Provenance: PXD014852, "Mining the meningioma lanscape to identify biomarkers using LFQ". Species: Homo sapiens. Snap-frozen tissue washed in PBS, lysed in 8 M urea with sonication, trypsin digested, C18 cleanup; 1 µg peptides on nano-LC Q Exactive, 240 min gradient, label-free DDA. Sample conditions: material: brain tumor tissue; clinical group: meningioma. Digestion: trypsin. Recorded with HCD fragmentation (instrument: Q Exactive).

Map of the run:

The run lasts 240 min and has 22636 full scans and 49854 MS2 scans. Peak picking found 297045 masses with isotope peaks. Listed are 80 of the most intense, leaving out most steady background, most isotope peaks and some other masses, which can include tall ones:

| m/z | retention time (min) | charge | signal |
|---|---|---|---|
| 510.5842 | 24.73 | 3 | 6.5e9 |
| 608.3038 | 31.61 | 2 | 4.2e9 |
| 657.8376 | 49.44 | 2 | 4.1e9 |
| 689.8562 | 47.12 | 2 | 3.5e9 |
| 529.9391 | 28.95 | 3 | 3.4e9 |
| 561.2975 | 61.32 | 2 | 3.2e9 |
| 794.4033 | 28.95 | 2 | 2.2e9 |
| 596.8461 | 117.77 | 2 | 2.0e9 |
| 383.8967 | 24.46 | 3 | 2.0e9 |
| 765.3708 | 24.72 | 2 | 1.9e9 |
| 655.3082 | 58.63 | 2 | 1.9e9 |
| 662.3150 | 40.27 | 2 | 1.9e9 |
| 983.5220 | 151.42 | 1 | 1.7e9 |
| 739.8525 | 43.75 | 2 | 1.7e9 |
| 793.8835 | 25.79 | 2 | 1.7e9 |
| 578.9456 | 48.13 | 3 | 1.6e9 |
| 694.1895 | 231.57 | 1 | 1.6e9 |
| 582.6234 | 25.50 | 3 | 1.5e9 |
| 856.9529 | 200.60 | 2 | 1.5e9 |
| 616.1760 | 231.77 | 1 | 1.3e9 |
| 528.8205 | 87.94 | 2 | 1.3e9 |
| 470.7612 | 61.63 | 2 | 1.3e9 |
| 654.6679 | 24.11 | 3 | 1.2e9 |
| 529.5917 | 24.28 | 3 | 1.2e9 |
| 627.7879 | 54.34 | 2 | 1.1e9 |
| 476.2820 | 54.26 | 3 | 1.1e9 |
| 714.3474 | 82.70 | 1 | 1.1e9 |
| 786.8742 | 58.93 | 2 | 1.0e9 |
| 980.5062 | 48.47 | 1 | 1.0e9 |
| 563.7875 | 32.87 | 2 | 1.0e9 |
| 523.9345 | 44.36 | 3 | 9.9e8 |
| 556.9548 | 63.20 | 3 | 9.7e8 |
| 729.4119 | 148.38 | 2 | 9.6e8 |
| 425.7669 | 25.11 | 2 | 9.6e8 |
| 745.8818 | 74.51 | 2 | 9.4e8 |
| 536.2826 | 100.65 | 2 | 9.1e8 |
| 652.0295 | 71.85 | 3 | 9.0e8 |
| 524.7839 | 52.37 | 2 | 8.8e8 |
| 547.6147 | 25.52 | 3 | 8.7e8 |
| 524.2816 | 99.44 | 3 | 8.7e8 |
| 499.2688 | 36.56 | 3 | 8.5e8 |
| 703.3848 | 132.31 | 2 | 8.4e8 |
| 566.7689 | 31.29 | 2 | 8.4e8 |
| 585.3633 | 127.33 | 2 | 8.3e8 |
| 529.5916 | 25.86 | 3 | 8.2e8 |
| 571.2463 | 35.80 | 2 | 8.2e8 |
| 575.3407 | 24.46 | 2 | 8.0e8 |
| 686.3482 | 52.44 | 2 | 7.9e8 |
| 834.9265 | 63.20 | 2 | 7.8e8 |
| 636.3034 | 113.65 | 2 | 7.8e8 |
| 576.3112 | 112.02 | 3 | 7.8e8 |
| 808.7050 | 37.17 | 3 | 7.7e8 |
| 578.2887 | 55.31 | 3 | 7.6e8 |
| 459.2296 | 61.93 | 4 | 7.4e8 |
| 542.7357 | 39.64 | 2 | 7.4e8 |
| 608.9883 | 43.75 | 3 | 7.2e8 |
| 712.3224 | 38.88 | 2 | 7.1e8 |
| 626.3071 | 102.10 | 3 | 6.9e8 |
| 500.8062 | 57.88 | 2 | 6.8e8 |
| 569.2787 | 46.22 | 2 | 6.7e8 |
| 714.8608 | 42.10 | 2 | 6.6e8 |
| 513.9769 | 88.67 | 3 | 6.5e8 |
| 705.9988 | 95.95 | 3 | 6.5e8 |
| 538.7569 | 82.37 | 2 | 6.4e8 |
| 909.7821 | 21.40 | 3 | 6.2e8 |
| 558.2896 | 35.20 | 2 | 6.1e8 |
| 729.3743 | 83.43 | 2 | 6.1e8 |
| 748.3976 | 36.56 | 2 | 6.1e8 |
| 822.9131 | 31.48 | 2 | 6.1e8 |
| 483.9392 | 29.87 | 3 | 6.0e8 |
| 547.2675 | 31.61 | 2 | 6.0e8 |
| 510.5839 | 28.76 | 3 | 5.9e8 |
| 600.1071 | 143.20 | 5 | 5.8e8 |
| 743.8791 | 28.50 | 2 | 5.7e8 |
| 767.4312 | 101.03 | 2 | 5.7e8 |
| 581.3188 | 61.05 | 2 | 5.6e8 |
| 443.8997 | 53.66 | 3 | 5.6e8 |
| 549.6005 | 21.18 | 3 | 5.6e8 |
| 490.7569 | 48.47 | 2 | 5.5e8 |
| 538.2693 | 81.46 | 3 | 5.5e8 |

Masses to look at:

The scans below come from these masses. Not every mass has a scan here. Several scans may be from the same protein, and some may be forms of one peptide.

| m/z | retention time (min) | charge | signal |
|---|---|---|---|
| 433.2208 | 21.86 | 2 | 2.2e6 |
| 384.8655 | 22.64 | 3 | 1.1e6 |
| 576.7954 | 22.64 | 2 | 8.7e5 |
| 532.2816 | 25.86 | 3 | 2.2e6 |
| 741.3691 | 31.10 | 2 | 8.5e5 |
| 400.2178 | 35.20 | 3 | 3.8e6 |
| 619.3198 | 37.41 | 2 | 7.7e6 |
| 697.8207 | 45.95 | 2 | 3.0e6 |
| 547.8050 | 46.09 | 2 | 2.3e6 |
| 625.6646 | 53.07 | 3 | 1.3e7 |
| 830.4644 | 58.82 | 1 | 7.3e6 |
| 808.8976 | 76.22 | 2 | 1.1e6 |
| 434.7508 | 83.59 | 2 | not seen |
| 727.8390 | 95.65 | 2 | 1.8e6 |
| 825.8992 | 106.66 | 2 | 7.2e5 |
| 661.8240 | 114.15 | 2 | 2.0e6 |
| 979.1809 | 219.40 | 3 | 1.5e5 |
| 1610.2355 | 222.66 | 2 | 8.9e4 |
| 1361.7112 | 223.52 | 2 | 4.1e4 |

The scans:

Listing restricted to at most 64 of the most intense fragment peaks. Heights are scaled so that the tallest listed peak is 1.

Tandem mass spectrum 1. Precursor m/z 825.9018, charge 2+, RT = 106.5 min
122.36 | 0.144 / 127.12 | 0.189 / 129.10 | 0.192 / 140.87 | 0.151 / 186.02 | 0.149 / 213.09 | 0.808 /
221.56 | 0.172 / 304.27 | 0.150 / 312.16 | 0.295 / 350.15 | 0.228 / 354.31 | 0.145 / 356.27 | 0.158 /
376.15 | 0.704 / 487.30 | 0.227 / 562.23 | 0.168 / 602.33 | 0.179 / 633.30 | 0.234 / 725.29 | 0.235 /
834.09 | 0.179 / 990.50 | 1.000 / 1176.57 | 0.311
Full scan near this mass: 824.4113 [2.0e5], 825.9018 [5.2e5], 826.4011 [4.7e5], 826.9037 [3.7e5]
Matches:
1. VPDYWYPQDLQAR | 90%
Protein: Glutathione S-transferase theta-1 (GSTT1, P30711)
Peak annotations: 312.16 = b(3); 376.15 = int PDY; 487.30 = y(4); 562.23 = int PDYW; 602.33 = y(5); 725.29 = int PDYWY; 990.50 = y(8); 1176.57 = y(9)

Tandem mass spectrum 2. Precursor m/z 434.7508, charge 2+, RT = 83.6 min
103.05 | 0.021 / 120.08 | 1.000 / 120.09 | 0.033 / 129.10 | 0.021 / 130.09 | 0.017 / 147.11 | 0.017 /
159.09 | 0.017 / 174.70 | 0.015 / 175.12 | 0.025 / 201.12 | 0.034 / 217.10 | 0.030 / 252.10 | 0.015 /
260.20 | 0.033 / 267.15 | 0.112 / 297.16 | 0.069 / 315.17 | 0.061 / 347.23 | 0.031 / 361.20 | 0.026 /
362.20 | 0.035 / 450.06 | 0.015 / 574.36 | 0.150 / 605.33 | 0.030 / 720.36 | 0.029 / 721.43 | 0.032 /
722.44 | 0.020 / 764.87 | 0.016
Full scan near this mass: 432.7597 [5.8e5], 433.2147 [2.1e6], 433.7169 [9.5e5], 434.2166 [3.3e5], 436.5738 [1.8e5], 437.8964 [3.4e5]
Matches:
1. FFGGLSIK | 99%
Protein: Spliceosome RNA helicase DDX39B (DDX39B, Q13838) (or a close relative)
Peak annotations: 120.08 = F immonium; 129.10 = y(1)-H2O; 130.09 = y(1)-NH3; 147.11 = y(1); 201.12 = int LS; 260.20 = y(2); 267.15 = a(2); 315.17 = int GGLS; 347.23 = y(3); 574.36 = y(6); 721.43 = y(7)

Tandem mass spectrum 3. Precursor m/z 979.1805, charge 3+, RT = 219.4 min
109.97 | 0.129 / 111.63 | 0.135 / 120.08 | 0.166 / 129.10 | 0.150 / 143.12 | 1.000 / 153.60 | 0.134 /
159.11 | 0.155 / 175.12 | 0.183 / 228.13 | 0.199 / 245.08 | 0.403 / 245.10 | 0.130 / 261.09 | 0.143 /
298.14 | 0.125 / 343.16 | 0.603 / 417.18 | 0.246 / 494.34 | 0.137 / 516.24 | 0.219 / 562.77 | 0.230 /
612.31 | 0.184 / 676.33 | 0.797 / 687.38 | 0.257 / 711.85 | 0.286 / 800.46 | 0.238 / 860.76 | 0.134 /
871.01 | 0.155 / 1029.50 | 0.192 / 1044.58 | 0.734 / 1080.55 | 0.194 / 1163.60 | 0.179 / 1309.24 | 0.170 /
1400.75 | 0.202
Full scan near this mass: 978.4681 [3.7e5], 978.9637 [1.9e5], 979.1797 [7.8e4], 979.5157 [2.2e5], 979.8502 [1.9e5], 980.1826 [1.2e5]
Matches:
1. [+57.0215]-LGDPAEYAHLVQAIIENPFLNGEVIR | 40%
Protein: 3-hydroxyacyl-CoA dehydrogenase type-2 (HSD17B10, Q99714), if the peptide is right
Peak annotations: 120.08 = F immonium; 143.12 = a(1); 175.12 = y(1); 228.13 = b(2); 298.14 = int PAE; 343.16 = b(3); 562.77 = b(10) 2+; 612.31 = b(11) 2+; 676.33 = b(12) 2+; 687.38 = y(6); 711.85 = b(13) 2+; 800.46 = y(7); 1044.58 = y(9); 1400.75 = y(12)

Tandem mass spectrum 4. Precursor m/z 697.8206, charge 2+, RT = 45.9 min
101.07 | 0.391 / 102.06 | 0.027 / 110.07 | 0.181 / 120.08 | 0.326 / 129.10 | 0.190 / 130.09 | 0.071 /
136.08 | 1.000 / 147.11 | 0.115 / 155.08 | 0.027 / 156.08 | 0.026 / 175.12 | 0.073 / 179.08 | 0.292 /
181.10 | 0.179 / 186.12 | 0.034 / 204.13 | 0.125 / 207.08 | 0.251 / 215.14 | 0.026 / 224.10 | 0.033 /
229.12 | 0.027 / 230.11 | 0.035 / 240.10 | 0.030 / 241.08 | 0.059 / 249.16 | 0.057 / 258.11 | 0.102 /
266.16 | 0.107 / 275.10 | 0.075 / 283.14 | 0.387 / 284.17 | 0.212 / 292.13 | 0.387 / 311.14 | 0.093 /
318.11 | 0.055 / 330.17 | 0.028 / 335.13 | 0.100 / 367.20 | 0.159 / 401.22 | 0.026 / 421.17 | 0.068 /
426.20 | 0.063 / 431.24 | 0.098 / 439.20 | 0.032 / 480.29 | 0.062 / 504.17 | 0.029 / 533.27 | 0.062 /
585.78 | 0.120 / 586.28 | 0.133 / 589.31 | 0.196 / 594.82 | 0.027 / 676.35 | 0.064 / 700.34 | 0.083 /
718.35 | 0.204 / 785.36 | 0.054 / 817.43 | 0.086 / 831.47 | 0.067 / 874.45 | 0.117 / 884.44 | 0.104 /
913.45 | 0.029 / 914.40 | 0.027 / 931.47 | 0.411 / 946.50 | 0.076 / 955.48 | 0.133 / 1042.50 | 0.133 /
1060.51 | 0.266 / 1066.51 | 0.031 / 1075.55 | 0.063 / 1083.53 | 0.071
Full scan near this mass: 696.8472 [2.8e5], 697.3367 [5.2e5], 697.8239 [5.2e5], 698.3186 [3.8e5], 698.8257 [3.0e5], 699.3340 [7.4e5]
Matches:
1. [+43.0058]-YQEGGVESAFHK | 85%
Protein: Macrophage-capping protein (CAPG, P40121)
Peak annotations: 101.07 = Q immonium; 102.06 = E immonium; 110.07 = H immonium; 120.08 = F immonium; 129.10 = y(1)-H2O; 130.09 = y(1)-NH3; 136.08 = Y immonium; 147.11 = y(1); 179.08 = a(1); 207.08 = b(1); 229.12 = int VE; 230.11 = int QE-CO; 240.10 = int QE-H2O; 258.11 = int QE; 266.16 = y(2)-H2O; 284.17 = y(2); 318.11 = b(2)-NH3; 335.13 = b(2); 431.24 = y(3); 504.17 = b(4)-NH3; 585.78 = y(11)-H2O 2+; 586.28 = y(11)-NH3 2+; 589.31 = y(5); 700.34 = y(6)-H2O; 718.35 = y(6); 817.43 = y(7); 874.45 = y(8); 913.45 = y(9)-H2O; 931.47 = y(9); 1042.50 = y(10)-H2O; 1060.51 = y(10)

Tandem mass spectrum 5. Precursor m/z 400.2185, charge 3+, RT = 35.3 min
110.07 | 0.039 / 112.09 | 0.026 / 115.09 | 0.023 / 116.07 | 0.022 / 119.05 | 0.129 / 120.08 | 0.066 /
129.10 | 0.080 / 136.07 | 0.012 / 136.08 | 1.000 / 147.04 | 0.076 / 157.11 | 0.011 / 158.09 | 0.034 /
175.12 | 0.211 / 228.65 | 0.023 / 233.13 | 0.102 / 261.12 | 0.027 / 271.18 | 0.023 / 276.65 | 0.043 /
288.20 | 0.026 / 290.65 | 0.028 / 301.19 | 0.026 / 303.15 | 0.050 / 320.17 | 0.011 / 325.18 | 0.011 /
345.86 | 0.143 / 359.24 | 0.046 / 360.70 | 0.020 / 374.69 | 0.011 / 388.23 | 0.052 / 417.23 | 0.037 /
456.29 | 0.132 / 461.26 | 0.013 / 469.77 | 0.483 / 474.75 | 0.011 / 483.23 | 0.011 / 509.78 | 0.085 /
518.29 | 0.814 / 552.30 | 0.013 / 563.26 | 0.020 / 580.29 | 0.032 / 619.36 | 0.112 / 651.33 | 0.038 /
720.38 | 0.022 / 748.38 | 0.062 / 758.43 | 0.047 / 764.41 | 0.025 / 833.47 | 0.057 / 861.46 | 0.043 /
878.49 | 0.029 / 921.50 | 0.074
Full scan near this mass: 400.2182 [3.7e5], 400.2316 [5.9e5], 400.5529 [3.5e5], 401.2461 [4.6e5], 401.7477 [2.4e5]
Matches:
1. YPYRYPALR | 99%
Protein: Alpha-adducin (ADD1, P35611)
Peak annotations: 112.09 = R-NH3 immonium; 136.08 = Y immonium; 157.11 = y(1)-H2O; 158.09 = y(1)-NH3; 175.12 = y(1); 228.65 = y(4) 2+; 233.13 = a(2); 261.12 = b(2); 271.18 = y(2)-NH3; 288.20 = y(2); 290.65 = b(4) 2+; 320.17 = int YR; 345.86 = y(8) 3+; 359.24 = y(3); 388.23 = y(6) 2+; 456.29 = y(4); 461.26 = y(7)-NH3 2+; 469.77 = y(7) 2+; 483.23 = int YRY; 509.78 = y(8)-NH3 2+; 518.29 = y(8) 2+; 552.30 = a(4); 563.26 = b(4)-NH3; 580.29 = b(4); 619.36 = y(5); 748.38 = int PYRYPA; 758.43 = y(6)-NH3; 921.50 = y(7)-NH3

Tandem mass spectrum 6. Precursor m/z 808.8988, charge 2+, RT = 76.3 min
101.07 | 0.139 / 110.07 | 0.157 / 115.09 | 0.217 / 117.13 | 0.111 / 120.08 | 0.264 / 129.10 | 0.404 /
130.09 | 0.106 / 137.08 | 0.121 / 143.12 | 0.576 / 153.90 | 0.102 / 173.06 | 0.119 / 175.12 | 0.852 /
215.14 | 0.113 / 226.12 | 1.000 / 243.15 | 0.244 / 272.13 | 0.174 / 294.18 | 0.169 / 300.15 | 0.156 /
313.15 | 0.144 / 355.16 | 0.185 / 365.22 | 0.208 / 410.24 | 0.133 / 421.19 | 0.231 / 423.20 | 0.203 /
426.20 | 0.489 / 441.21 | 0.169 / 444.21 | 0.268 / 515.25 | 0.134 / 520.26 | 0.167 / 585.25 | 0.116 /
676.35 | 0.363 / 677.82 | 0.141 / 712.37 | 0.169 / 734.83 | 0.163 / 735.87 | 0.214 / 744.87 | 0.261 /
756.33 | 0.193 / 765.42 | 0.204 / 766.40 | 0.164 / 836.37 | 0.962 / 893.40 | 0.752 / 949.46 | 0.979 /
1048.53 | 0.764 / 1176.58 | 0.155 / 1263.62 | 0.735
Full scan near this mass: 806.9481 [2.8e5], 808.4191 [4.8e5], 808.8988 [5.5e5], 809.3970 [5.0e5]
Matches:
1. AGPQSQVLC[+57.0215]GVVMDR | 99%
Protein: Alpha-adducin (ADD1, P35611)
Peak annotations: 101.07 = a(2); 175.12 = y(1); 226.12 = b(3); 313.15 = int PQS; 421.19 = y(3); 423.20 = b(5)-H2O; 441.21 = b(5); 520.26 = y(4); 676.35 = y(6); 735.87 = y(13)-H2O 2+; 744.87 = y(13) 2+; 836.37 = y(7); 949.46 = y(8); 1048.53 = y(9); 1176.58 = y(10); 1263.62 = y(11)

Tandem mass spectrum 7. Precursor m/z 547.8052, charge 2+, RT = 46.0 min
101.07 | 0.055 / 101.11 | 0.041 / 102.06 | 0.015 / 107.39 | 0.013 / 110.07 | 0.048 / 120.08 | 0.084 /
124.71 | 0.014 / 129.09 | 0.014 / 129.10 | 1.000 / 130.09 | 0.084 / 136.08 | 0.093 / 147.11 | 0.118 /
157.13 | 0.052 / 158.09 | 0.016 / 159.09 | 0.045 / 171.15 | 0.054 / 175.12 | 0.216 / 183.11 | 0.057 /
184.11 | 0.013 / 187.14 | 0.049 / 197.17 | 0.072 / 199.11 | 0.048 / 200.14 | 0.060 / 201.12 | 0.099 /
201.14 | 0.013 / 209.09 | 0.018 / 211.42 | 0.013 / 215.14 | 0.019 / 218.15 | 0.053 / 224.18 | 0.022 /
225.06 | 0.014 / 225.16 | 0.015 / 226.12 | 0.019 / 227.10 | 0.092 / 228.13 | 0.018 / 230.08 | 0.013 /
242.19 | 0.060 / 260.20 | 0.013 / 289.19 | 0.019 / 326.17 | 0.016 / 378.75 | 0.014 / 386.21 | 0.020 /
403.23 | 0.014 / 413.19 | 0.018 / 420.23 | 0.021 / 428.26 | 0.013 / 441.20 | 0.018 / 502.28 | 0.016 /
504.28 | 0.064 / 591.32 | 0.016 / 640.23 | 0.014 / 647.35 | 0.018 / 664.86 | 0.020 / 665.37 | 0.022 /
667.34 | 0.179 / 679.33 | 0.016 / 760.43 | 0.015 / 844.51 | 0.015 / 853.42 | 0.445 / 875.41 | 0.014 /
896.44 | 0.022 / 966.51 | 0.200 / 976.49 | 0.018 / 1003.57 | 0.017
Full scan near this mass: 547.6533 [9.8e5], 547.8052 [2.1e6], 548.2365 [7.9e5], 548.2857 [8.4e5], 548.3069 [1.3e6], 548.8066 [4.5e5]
Matches:
1. KLWYTLDR | 99%
Protein: NADH-cytochrome b5 reductase 3 (CYB5R3, P00387)
Peak annotations: 101.11 = a(1); 136.08 = Y immonium; 158.09 = y(1)-NH3; 159.09 = W immonium; 175.12 = y(1); 224.18 = b(2)-H2O; 225.16 = b(2)-NH3; 242.19 = b(2); 386.21 = y(3)-NH3; 403.23 = y(3); 428.26 = b(3); 504.28 = y(4); 591.32 = b(4); 667.34 = y(5); 853.42 = y(6); 966.51 = y(7)

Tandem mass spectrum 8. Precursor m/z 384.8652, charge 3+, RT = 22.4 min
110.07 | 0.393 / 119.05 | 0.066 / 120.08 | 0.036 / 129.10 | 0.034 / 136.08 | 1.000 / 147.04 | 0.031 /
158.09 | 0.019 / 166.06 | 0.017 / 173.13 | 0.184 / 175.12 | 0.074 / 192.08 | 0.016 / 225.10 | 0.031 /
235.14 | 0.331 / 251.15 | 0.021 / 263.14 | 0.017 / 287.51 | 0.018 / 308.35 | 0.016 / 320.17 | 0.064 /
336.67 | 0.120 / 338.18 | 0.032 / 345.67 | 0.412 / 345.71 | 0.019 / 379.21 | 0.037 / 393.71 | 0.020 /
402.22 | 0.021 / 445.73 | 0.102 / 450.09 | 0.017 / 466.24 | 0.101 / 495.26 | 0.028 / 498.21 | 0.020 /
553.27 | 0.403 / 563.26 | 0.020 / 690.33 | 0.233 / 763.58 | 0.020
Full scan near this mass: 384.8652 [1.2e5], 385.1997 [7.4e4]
Matches:
1. YVSIHSSGFR | 99%
Protein: Spliceosome RNA helicase DDX39B (DDX39B, Q13838) (or a close relative)
Peak annotations: 110.07 = H immonium; 120.08 = F immonium; 136.08 = Y immonium; 158.09 = y(1)-NH3; 175.12 = y(1); 225.10 = int HS; 235.14 = a(2); 251.15 = int IH; 263.14 = b(2); 320.17 = int SIH-H2O; 336.67 = y(6)-H2O 2+; 338.18 = int SIH; 345.67 = y(6) 2+; 379.21 = y(3); 402.22 = y(7) 2+; 445.73 = y(8) 2+; 466.24 = y(4); 495.26 = y(9) 2+; 553.27 = y(5); 690.33 = y(6)

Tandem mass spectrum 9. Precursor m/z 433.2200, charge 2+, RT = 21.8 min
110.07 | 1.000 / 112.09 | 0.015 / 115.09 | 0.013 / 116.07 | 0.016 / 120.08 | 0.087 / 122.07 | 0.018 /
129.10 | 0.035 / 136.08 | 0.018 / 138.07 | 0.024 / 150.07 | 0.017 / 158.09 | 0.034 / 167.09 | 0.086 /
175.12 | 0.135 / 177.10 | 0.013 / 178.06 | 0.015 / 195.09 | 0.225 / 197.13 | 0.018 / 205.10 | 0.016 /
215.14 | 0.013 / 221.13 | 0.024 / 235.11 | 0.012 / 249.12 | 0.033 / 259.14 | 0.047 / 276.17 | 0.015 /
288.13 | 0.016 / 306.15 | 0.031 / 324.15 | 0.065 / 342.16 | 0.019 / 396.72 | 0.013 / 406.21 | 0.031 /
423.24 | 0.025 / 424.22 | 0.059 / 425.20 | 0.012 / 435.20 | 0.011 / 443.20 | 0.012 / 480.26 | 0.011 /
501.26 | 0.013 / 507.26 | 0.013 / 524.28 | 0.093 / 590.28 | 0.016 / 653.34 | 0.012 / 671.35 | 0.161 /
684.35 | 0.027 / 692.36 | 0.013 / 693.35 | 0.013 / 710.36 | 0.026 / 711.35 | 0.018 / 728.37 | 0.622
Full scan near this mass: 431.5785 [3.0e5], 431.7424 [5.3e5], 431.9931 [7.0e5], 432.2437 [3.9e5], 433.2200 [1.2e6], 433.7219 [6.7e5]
Matches:
1. HGFTFTR | 99%
Protein: Pyruvate dehydrogenase E1 component subunit alpha, somatic form, mitochondrial (PDHA1, P08559)
Peak annotations: 110.07 = H immonium; 112.09 = R-NH3 immonium; 120.08 = F immonium; 158.09 = y(1)-NH3; 167.09 = a(2); 175.12 = y(1); 177.10 = int GF-CO; 195.09 = b(2); 205.10 = int GF; 221.13 = int FT-CO; 249.12 = int FT; 259.14 = y(2)-NH3; 276.17 = y(2); 288.13 = int GFT-H2O; 306.15 = int GFT; 324.15 = b(3)-H2O; 342.16 = b(3); 406.21 = y(3)-NH3; 423.24 = y(3); 424.22 = precursor-H2O 2+; 425.20 = b(4)-H2O; 443.20 = b(4); 507.26 = y(4)-NH3; 524.28 = y(4); 590.28 = b(5); 653.34 = y(5)-H2O; 671.35 = y(5); 710.36 = y(6)-H2O; 711.35 = y(6)-NH3; 728.37 = y(6)

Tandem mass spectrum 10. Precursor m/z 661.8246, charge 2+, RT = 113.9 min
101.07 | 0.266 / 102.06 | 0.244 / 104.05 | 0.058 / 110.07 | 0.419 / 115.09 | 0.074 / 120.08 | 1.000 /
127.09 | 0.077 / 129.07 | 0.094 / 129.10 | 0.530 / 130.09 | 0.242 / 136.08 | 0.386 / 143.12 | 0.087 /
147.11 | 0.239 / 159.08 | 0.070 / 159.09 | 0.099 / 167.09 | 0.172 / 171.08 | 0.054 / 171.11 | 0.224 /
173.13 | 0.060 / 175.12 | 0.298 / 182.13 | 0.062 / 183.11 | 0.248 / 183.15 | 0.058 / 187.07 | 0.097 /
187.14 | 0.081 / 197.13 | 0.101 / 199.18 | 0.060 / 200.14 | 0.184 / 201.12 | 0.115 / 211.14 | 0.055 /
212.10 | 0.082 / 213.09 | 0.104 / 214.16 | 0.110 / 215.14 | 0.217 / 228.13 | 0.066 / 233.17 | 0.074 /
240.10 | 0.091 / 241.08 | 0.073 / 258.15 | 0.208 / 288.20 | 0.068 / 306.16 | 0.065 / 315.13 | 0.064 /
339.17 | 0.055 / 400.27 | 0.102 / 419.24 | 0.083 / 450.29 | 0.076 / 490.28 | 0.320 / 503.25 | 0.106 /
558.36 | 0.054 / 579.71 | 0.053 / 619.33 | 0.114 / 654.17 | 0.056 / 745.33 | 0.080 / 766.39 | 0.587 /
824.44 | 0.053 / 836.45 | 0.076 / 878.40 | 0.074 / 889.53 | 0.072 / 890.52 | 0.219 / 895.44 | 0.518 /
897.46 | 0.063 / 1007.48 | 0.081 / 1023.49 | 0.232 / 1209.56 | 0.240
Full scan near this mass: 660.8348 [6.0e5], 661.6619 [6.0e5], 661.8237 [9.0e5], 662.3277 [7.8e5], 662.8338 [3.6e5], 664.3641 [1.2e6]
Matches:
1. IGEQEFEALMR | 99%
Protein: Alpha-adducin (ADD1, P35611)
Peak annotations: 101.07 = Q immonium; 102.06 = E immonium; 104.05 = M immonium; 120.08 = F immonium; 143.12 = a(2); 171.11 = b(2); 175.12 = y(1); 306.16 = y(2); 315.13 = int GEQ; 419.24 = y(3); 490.28 = y(4); 503.25 = y(8)-H2O 2+; 619.33 = y(5); 766.39 = y(6); 878.40 = y(7)-NH3; 895.44 = y(7); 1023.49 = y(8); 1209.56 = y(10)

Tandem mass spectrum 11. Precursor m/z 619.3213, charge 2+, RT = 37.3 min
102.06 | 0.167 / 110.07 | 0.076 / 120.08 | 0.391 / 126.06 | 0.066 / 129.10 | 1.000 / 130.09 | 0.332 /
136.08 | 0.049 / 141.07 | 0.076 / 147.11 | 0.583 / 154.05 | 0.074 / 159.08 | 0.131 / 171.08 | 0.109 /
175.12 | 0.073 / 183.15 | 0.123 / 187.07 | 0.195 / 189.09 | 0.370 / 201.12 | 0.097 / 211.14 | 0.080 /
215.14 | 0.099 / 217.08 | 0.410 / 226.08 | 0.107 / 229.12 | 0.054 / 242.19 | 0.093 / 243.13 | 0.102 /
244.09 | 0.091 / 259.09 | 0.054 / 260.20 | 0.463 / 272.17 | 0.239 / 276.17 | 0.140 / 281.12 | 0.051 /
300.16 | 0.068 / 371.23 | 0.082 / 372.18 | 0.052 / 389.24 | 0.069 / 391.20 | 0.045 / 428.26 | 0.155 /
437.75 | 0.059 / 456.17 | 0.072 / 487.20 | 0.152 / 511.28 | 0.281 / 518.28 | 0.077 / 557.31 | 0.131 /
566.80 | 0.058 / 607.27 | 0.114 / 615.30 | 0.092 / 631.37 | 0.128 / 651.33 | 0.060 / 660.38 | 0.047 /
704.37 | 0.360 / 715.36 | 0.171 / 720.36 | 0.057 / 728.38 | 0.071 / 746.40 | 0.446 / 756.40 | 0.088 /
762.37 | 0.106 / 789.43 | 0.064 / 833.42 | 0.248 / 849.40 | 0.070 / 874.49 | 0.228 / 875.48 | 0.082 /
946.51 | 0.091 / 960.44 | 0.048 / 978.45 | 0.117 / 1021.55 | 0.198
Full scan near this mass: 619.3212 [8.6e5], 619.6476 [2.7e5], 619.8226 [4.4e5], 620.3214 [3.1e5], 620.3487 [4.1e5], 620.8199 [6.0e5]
Matches:
1. SEFKDIEEIK | 99%
Protein: Gap junction beta-2 protein (GJB2, P29033)
Peak annotations: 102.06 = E immonium; 120.08 = F immonium; 129.10 = y(1)-H2O; 130.09 = y(1)-NH3; 147.11 = y(1); 189.09 = a(2); 201.12 = int DI-CO; 215.14 = int IE-CO; 217.08 = b(2); 229.12 = int DI; 242.19 = y(2)-H2O; 243.13 = int IE; 259.09 = int EE; 260.20 = y(2); 276.17 = int FK; 371.23 = y(3)-H2O; 372.18 = int IEE; 389.24 = y(3); 391.20 = int FKD; 437.75 = y(7) 2+; 487.20 = int DIEE; 511.28 = y(8) 2+; 518.28 = y(4); 566.80 = y(9)-H2O 2+; 607.27 = b(5); 631.37 = y(5); 720.36 = b(6); 728.38 = y(6)-H2O; 746.40 = y(6); 849.40 = b(7); 874.49 = y(7); 960.44 = b(8)-H2O; 978.45 = b(8); 1021.55 = y(8)

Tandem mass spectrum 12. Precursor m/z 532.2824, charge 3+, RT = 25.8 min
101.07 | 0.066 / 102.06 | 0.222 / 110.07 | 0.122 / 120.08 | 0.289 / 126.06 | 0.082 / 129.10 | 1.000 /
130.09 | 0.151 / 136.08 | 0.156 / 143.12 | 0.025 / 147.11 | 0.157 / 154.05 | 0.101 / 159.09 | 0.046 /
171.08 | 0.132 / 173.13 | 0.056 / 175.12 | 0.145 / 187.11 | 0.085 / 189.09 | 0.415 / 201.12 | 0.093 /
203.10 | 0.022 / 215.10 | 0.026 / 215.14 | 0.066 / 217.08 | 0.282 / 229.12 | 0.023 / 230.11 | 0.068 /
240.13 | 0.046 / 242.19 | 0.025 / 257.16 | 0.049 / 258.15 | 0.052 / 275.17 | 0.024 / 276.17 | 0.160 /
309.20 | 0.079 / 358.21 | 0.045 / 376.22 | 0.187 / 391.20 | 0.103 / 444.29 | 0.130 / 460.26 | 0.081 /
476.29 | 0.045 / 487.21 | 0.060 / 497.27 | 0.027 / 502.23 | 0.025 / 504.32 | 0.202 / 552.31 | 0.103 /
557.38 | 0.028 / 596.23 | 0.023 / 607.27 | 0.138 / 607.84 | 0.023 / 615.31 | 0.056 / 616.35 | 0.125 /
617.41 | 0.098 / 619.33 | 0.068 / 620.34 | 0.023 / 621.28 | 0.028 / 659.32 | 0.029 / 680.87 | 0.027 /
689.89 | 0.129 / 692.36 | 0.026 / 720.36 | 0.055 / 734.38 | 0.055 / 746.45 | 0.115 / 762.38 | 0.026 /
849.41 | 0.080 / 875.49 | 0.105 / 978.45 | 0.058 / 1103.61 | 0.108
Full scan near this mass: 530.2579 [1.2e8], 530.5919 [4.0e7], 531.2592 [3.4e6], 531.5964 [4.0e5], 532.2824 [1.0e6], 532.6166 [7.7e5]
Against scan 11, the neutral mass is about 357.20 Da heavier. Shared peaks include scan 11's b(2), b(5), b(6), b(7), b(8) and y(1). Shifted by that mass, divided by the ion's charge: scan 11's y(2) to 617.41 (y(5) here), y(3) to 746.45 (y(6) here), y(4) to 875.49 (y(7) here), y(6) to 1103.61 (y(9) here), y(7) 2+ to 616.35 (y(10) 2+ here).
Matches:
1. SEFKDIEEIKTQK | 99%
Protein: Gap junction beta-2 protein (GJB2, P29033)
Peak annotations: 101.07 = Q immonium; 102.06 = E immonium; 120.08 = F immonium; 129.10 = y(1)-H2O; 130.09 = y(1)-NH3; 147.11 = y(1); 189.09 = a(2); 201.12 = int DI-CO; 217.08 = b(2); 229.12 = int DI; 230.11 = int TQ; 242.19 = int IK; 257.16 = y(2)-H2O; 258.15 = y(2)-NH3; 275.17 = y(2); 276.17 = int FK; 309.20 = y(5) 2+; 358.21 = y(3)-H2O; 376.22 = y(3); 391.20 = int FKD; 460.26 = y(11) 3+; 487.21 = int DIEE; 504.32 = y(4); 552.31 = y(9) 2+; 607.27 = b(5); 607.84 = y(10)-NH3 2+; 616.35 = y(10) 2+; 617.41 = y(5); 680.87 = y(11)-H2O 2+; 689.89 = y(11) 2+; 720.36 = b(6); 746.45 = y(6); 849.41 = b(7); 875.49 = y(7); 978.45 = b(8); 1103.61 = y(9)

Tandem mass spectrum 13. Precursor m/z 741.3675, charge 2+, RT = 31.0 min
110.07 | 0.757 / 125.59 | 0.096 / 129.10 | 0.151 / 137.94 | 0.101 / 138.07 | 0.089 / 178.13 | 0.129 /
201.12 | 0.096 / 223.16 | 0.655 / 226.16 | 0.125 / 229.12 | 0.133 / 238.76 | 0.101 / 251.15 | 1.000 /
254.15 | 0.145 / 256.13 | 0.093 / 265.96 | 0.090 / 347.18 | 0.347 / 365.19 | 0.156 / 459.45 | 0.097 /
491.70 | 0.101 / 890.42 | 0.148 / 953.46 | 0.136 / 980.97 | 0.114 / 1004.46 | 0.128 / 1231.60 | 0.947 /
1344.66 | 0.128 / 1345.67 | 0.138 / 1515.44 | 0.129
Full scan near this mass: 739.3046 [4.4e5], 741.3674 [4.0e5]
Matches:
1. HLNLNNAEQLC[+57.0215]R | 90%
Protein: Phosphatidylserine lipase ABHD16A (ABHD16A, O95870)
Peak annotations: 110.07 = H immonium; 223.16 = a(2); 251.15 = b(2); 347.18 = b(3)-H2O; 365.19 = b(3); 890.42 = y(7); 1004.46 = y(8); 1231.60 = y(10); 1344.66 = y(11); 1345.67 = y(11) isotope

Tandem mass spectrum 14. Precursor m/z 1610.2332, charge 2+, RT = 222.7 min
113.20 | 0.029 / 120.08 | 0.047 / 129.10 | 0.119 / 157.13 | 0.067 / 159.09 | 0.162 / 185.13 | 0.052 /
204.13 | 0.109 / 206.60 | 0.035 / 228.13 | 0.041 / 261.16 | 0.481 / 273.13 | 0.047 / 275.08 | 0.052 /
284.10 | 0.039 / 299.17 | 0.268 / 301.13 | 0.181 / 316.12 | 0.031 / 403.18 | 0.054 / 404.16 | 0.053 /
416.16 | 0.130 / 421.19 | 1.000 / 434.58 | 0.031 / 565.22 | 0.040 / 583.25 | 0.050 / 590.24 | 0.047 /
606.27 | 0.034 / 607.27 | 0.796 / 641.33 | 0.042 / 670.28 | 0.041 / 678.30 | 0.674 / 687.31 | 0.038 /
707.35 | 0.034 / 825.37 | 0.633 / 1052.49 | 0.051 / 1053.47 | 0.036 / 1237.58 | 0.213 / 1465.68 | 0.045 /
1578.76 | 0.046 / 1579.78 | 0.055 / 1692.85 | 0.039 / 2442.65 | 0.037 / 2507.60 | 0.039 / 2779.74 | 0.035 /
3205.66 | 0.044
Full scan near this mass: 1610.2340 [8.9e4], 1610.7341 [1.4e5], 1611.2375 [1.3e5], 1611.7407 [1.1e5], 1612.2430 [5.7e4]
Matches:
1. ALNWDSFNTGDC[+57.0215]FILDLGQNIFAWC[+57.0215]GGK | 90%
Protein: Macrophage-capping protein (CAPG, P40121)
Peak annotations: 120.08 = F immonium; 129.10 = y(1)-H2O; 157.13 = a(2); 159.09 = W immonium; 185.13 = b(2); 204.13 = y(2); 228.13 = int LN; 261.16 = y(3); 273.13 = int NW-CO; 275.08 = int C[+57.0215]GG; 299.17 = b(3); 301.13 = int NW; 403.18 = y(4)-H2O; 404.16 = y(4)-NH3; 416.16 = int NWD; 421.19 = y(4); 565.22 = int FAWC[+57.0215]; 583.25 = b(5)-NH3; 590.24 = y(5)-NH3; 607.27 = y(5); 670.28 = b(6)-NH3; 678.30 = y(6); 687.31 = b(6); 825.37 = y(7); 1052.49 = y(9); 1237.58 = y(11); 1465.68 = y(13); 1578.76 = y(14)

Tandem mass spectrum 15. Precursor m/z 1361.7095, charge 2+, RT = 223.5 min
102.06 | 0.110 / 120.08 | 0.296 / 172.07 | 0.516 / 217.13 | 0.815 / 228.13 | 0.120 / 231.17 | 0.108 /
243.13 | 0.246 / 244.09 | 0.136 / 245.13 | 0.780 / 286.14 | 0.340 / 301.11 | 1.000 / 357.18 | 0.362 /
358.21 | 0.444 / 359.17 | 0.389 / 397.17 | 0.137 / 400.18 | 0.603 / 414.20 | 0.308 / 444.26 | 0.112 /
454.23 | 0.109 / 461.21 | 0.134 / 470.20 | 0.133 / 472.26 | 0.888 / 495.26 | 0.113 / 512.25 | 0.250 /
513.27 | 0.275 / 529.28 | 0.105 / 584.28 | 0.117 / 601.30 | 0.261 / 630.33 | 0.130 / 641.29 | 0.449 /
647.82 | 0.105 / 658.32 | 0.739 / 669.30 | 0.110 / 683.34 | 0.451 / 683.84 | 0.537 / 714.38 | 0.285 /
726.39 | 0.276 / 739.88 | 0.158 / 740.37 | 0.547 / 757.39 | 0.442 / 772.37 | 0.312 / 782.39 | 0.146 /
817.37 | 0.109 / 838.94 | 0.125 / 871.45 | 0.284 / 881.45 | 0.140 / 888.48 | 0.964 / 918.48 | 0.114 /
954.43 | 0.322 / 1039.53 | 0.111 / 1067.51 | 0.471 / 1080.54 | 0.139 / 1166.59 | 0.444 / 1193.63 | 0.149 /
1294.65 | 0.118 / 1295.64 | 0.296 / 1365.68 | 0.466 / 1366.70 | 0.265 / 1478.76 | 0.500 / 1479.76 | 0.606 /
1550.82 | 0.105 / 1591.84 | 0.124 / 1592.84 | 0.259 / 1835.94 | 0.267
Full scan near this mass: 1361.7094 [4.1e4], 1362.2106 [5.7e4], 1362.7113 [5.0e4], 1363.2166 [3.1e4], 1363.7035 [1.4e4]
Matches:
1. LGDPAEYAHLVQAIIENPFLNGEVI | 98%
Protein: 3-hydroxyacyl-CoA dehydrogenase type-2 (HSD17B10, Q99714)
Peak annotations: 102.06 = E immonium; 120.08 = F immonium; 231.17 = y(2); 286.14 = b(3); 301.11 = int NGE; 357.18 = int IEN; 358.21 = int PFL; 359.17 = int NPF; 400.18 = int NGEV; 414.20 = int LNGE; 454.23 = b(5); 472.26 = int NPFL; 513.27 = y(5)-H2O; 529.28 = int PFLNG; 647.82 = b(12) 2+; 658.32 = int PFLNGE; 669.30 = int PAEYAH; 683.34 = b(13) 2+; 683.84 = b(13) 2+ isotope; 739.88 = b(14) 2+; 817.37 = b(8); 871.45 = y(8)-NH3; 888.48 = y(8); 954.43 = b(9); 1067.51 = b(10); 1166.59 = b(11); 1294.65 = b(12); 1365.68 = b(13); 1478.76 = b(14); 1479.76 = b(14) isotope; 1591.84 = b(15)

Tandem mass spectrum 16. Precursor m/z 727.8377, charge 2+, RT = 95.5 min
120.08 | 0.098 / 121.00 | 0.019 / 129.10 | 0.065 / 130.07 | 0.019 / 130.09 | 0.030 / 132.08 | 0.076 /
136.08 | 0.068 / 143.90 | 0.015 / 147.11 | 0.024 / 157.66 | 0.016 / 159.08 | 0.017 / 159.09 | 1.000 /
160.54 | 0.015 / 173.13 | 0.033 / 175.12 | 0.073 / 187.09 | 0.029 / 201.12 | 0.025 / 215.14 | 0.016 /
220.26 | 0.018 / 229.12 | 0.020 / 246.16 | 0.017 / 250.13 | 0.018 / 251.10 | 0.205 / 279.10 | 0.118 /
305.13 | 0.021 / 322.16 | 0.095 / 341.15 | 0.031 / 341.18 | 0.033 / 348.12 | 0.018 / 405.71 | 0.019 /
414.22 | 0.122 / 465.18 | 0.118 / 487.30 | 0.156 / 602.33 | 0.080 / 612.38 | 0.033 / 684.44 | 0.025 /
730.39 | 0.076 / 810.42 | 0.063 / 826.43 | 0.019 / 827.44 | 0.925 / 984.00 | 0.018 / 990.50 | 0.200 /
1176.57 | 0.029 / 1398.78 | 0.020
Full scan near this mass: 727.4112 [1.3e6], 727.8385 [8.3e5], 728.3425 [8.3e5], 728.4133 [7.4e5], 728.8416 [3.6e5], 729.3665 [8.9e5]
Against scan 1, this peptide measures about 196.13 Da lighter. Shared peaks include scan 1's y(4), y(5) and y(8).
Matches:
1. DYWYPQDLQAR | 99%
Protein: Glutathione S-transferase theta-1 (GSTT1, P30711)
Peak annotations: 136.08 = Y immonium; 159.09 = W immonium; 175.12 = y(1); 201.12 = int DL-CO; 229.12 = int DL; 246.16 = y(2); 251.10 = a(2); 279.10 = b(2); 341.15 = int PQD; 405.71 = y(7)-NH3 2+; 414.22 = y(7) 2+; 465.18 = b(3); 487.30 = y(4); 602.33 = y(5); 730.39 = y(6); 810.42 = y(7)-NH3; 827.44 = y(7); 990.50 = y(8)

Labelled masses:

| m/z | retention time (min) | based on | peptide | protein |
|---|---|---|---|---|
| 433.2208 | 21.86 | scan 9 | HGFTFTR | PDHA1 |
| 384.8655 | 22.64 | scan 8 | YVSIHSSGFR | DDX39B (or a close relative) |
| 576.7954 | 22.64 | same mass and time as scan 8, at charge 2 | YVSIHSSGFR | DDX39B (or a close relative) |
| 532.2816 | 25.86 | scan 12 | SEFKDIEEIKTQK | GJB2 |
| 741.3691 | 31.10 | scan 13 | HLNLNNAEQLC[+57.0215]R | ABHD16A |
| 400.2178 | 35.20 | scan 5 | YPYRYPALR | ADD1 |
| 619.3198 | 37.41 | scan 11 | SEFKDIEEIK | GJB2 |
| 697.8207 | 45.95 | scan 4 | [+43.0058]-YQEGGVESAFHK | CAPG |
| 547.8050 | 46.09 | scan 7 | KLWYTLDR | CYB5R3 |
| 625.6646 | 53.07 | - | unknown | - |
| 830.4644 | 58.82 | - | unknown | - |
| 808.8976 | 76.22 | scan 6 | AGPQSQVLC[+57.0215]GVVMDR | ADD1 |
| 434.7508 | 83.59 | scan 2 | FFGGLSIK | DDX39B (or a close relative) |
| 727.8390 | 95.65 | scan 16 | DYWYPQDLQAR | GSTT1 |
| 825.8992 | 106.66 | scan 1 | VPDYWYPQDLQAR | GSTT1 |
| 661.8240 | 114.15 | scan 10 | IGEQEFEALMR | ADD1 |
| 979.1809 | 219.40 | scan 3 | [+57.0215]-LGDPAEYAHLVQAIIENPFLNGEVIR (only a guess) | HSD17B10, if the peptide is right |
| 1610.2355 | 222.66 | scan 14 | ALNWDSFNTGDC[+57.0215]FILDLGQNIFAWC[+57.0215]GGK | CAPG |
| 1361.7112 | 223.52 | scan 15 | LGDPAEYAHLVQAIIENPFLNGEVI | HSD17B10 |

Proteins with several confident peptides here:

- Scans 1 and 16: 2 peptides of Glutathione S-transferase theta-1 (GSTT1, P30711). These scans cover residues 80-92 of its 240 residues.
- Scans 2 and 8: 2 peptides of Spliceosome RNA helicase DDX39B (DDX39B, Q13838). These scans cover residues 39-48 and 148-155 of its 428 residues. Each could also come from a close relative.
- Scans 4 and 14: 2 peptides of Macrophage-capping protein (CAPG, P40121). These scans cover residues 116-127 and 154-181 of its 348 residues.
- Scans 5, 6 and 10: 3 peptides of Alpha-adducin (ADD1, P35611). These scans cover residues 372-382, 393-401 and 517-531 of its 737 residues.
- Scans 11 and 12: 2 peptides of Gap junction beta-2 protein (GJB2, P29033). These scans cover residues 113-125 of its 226 residues.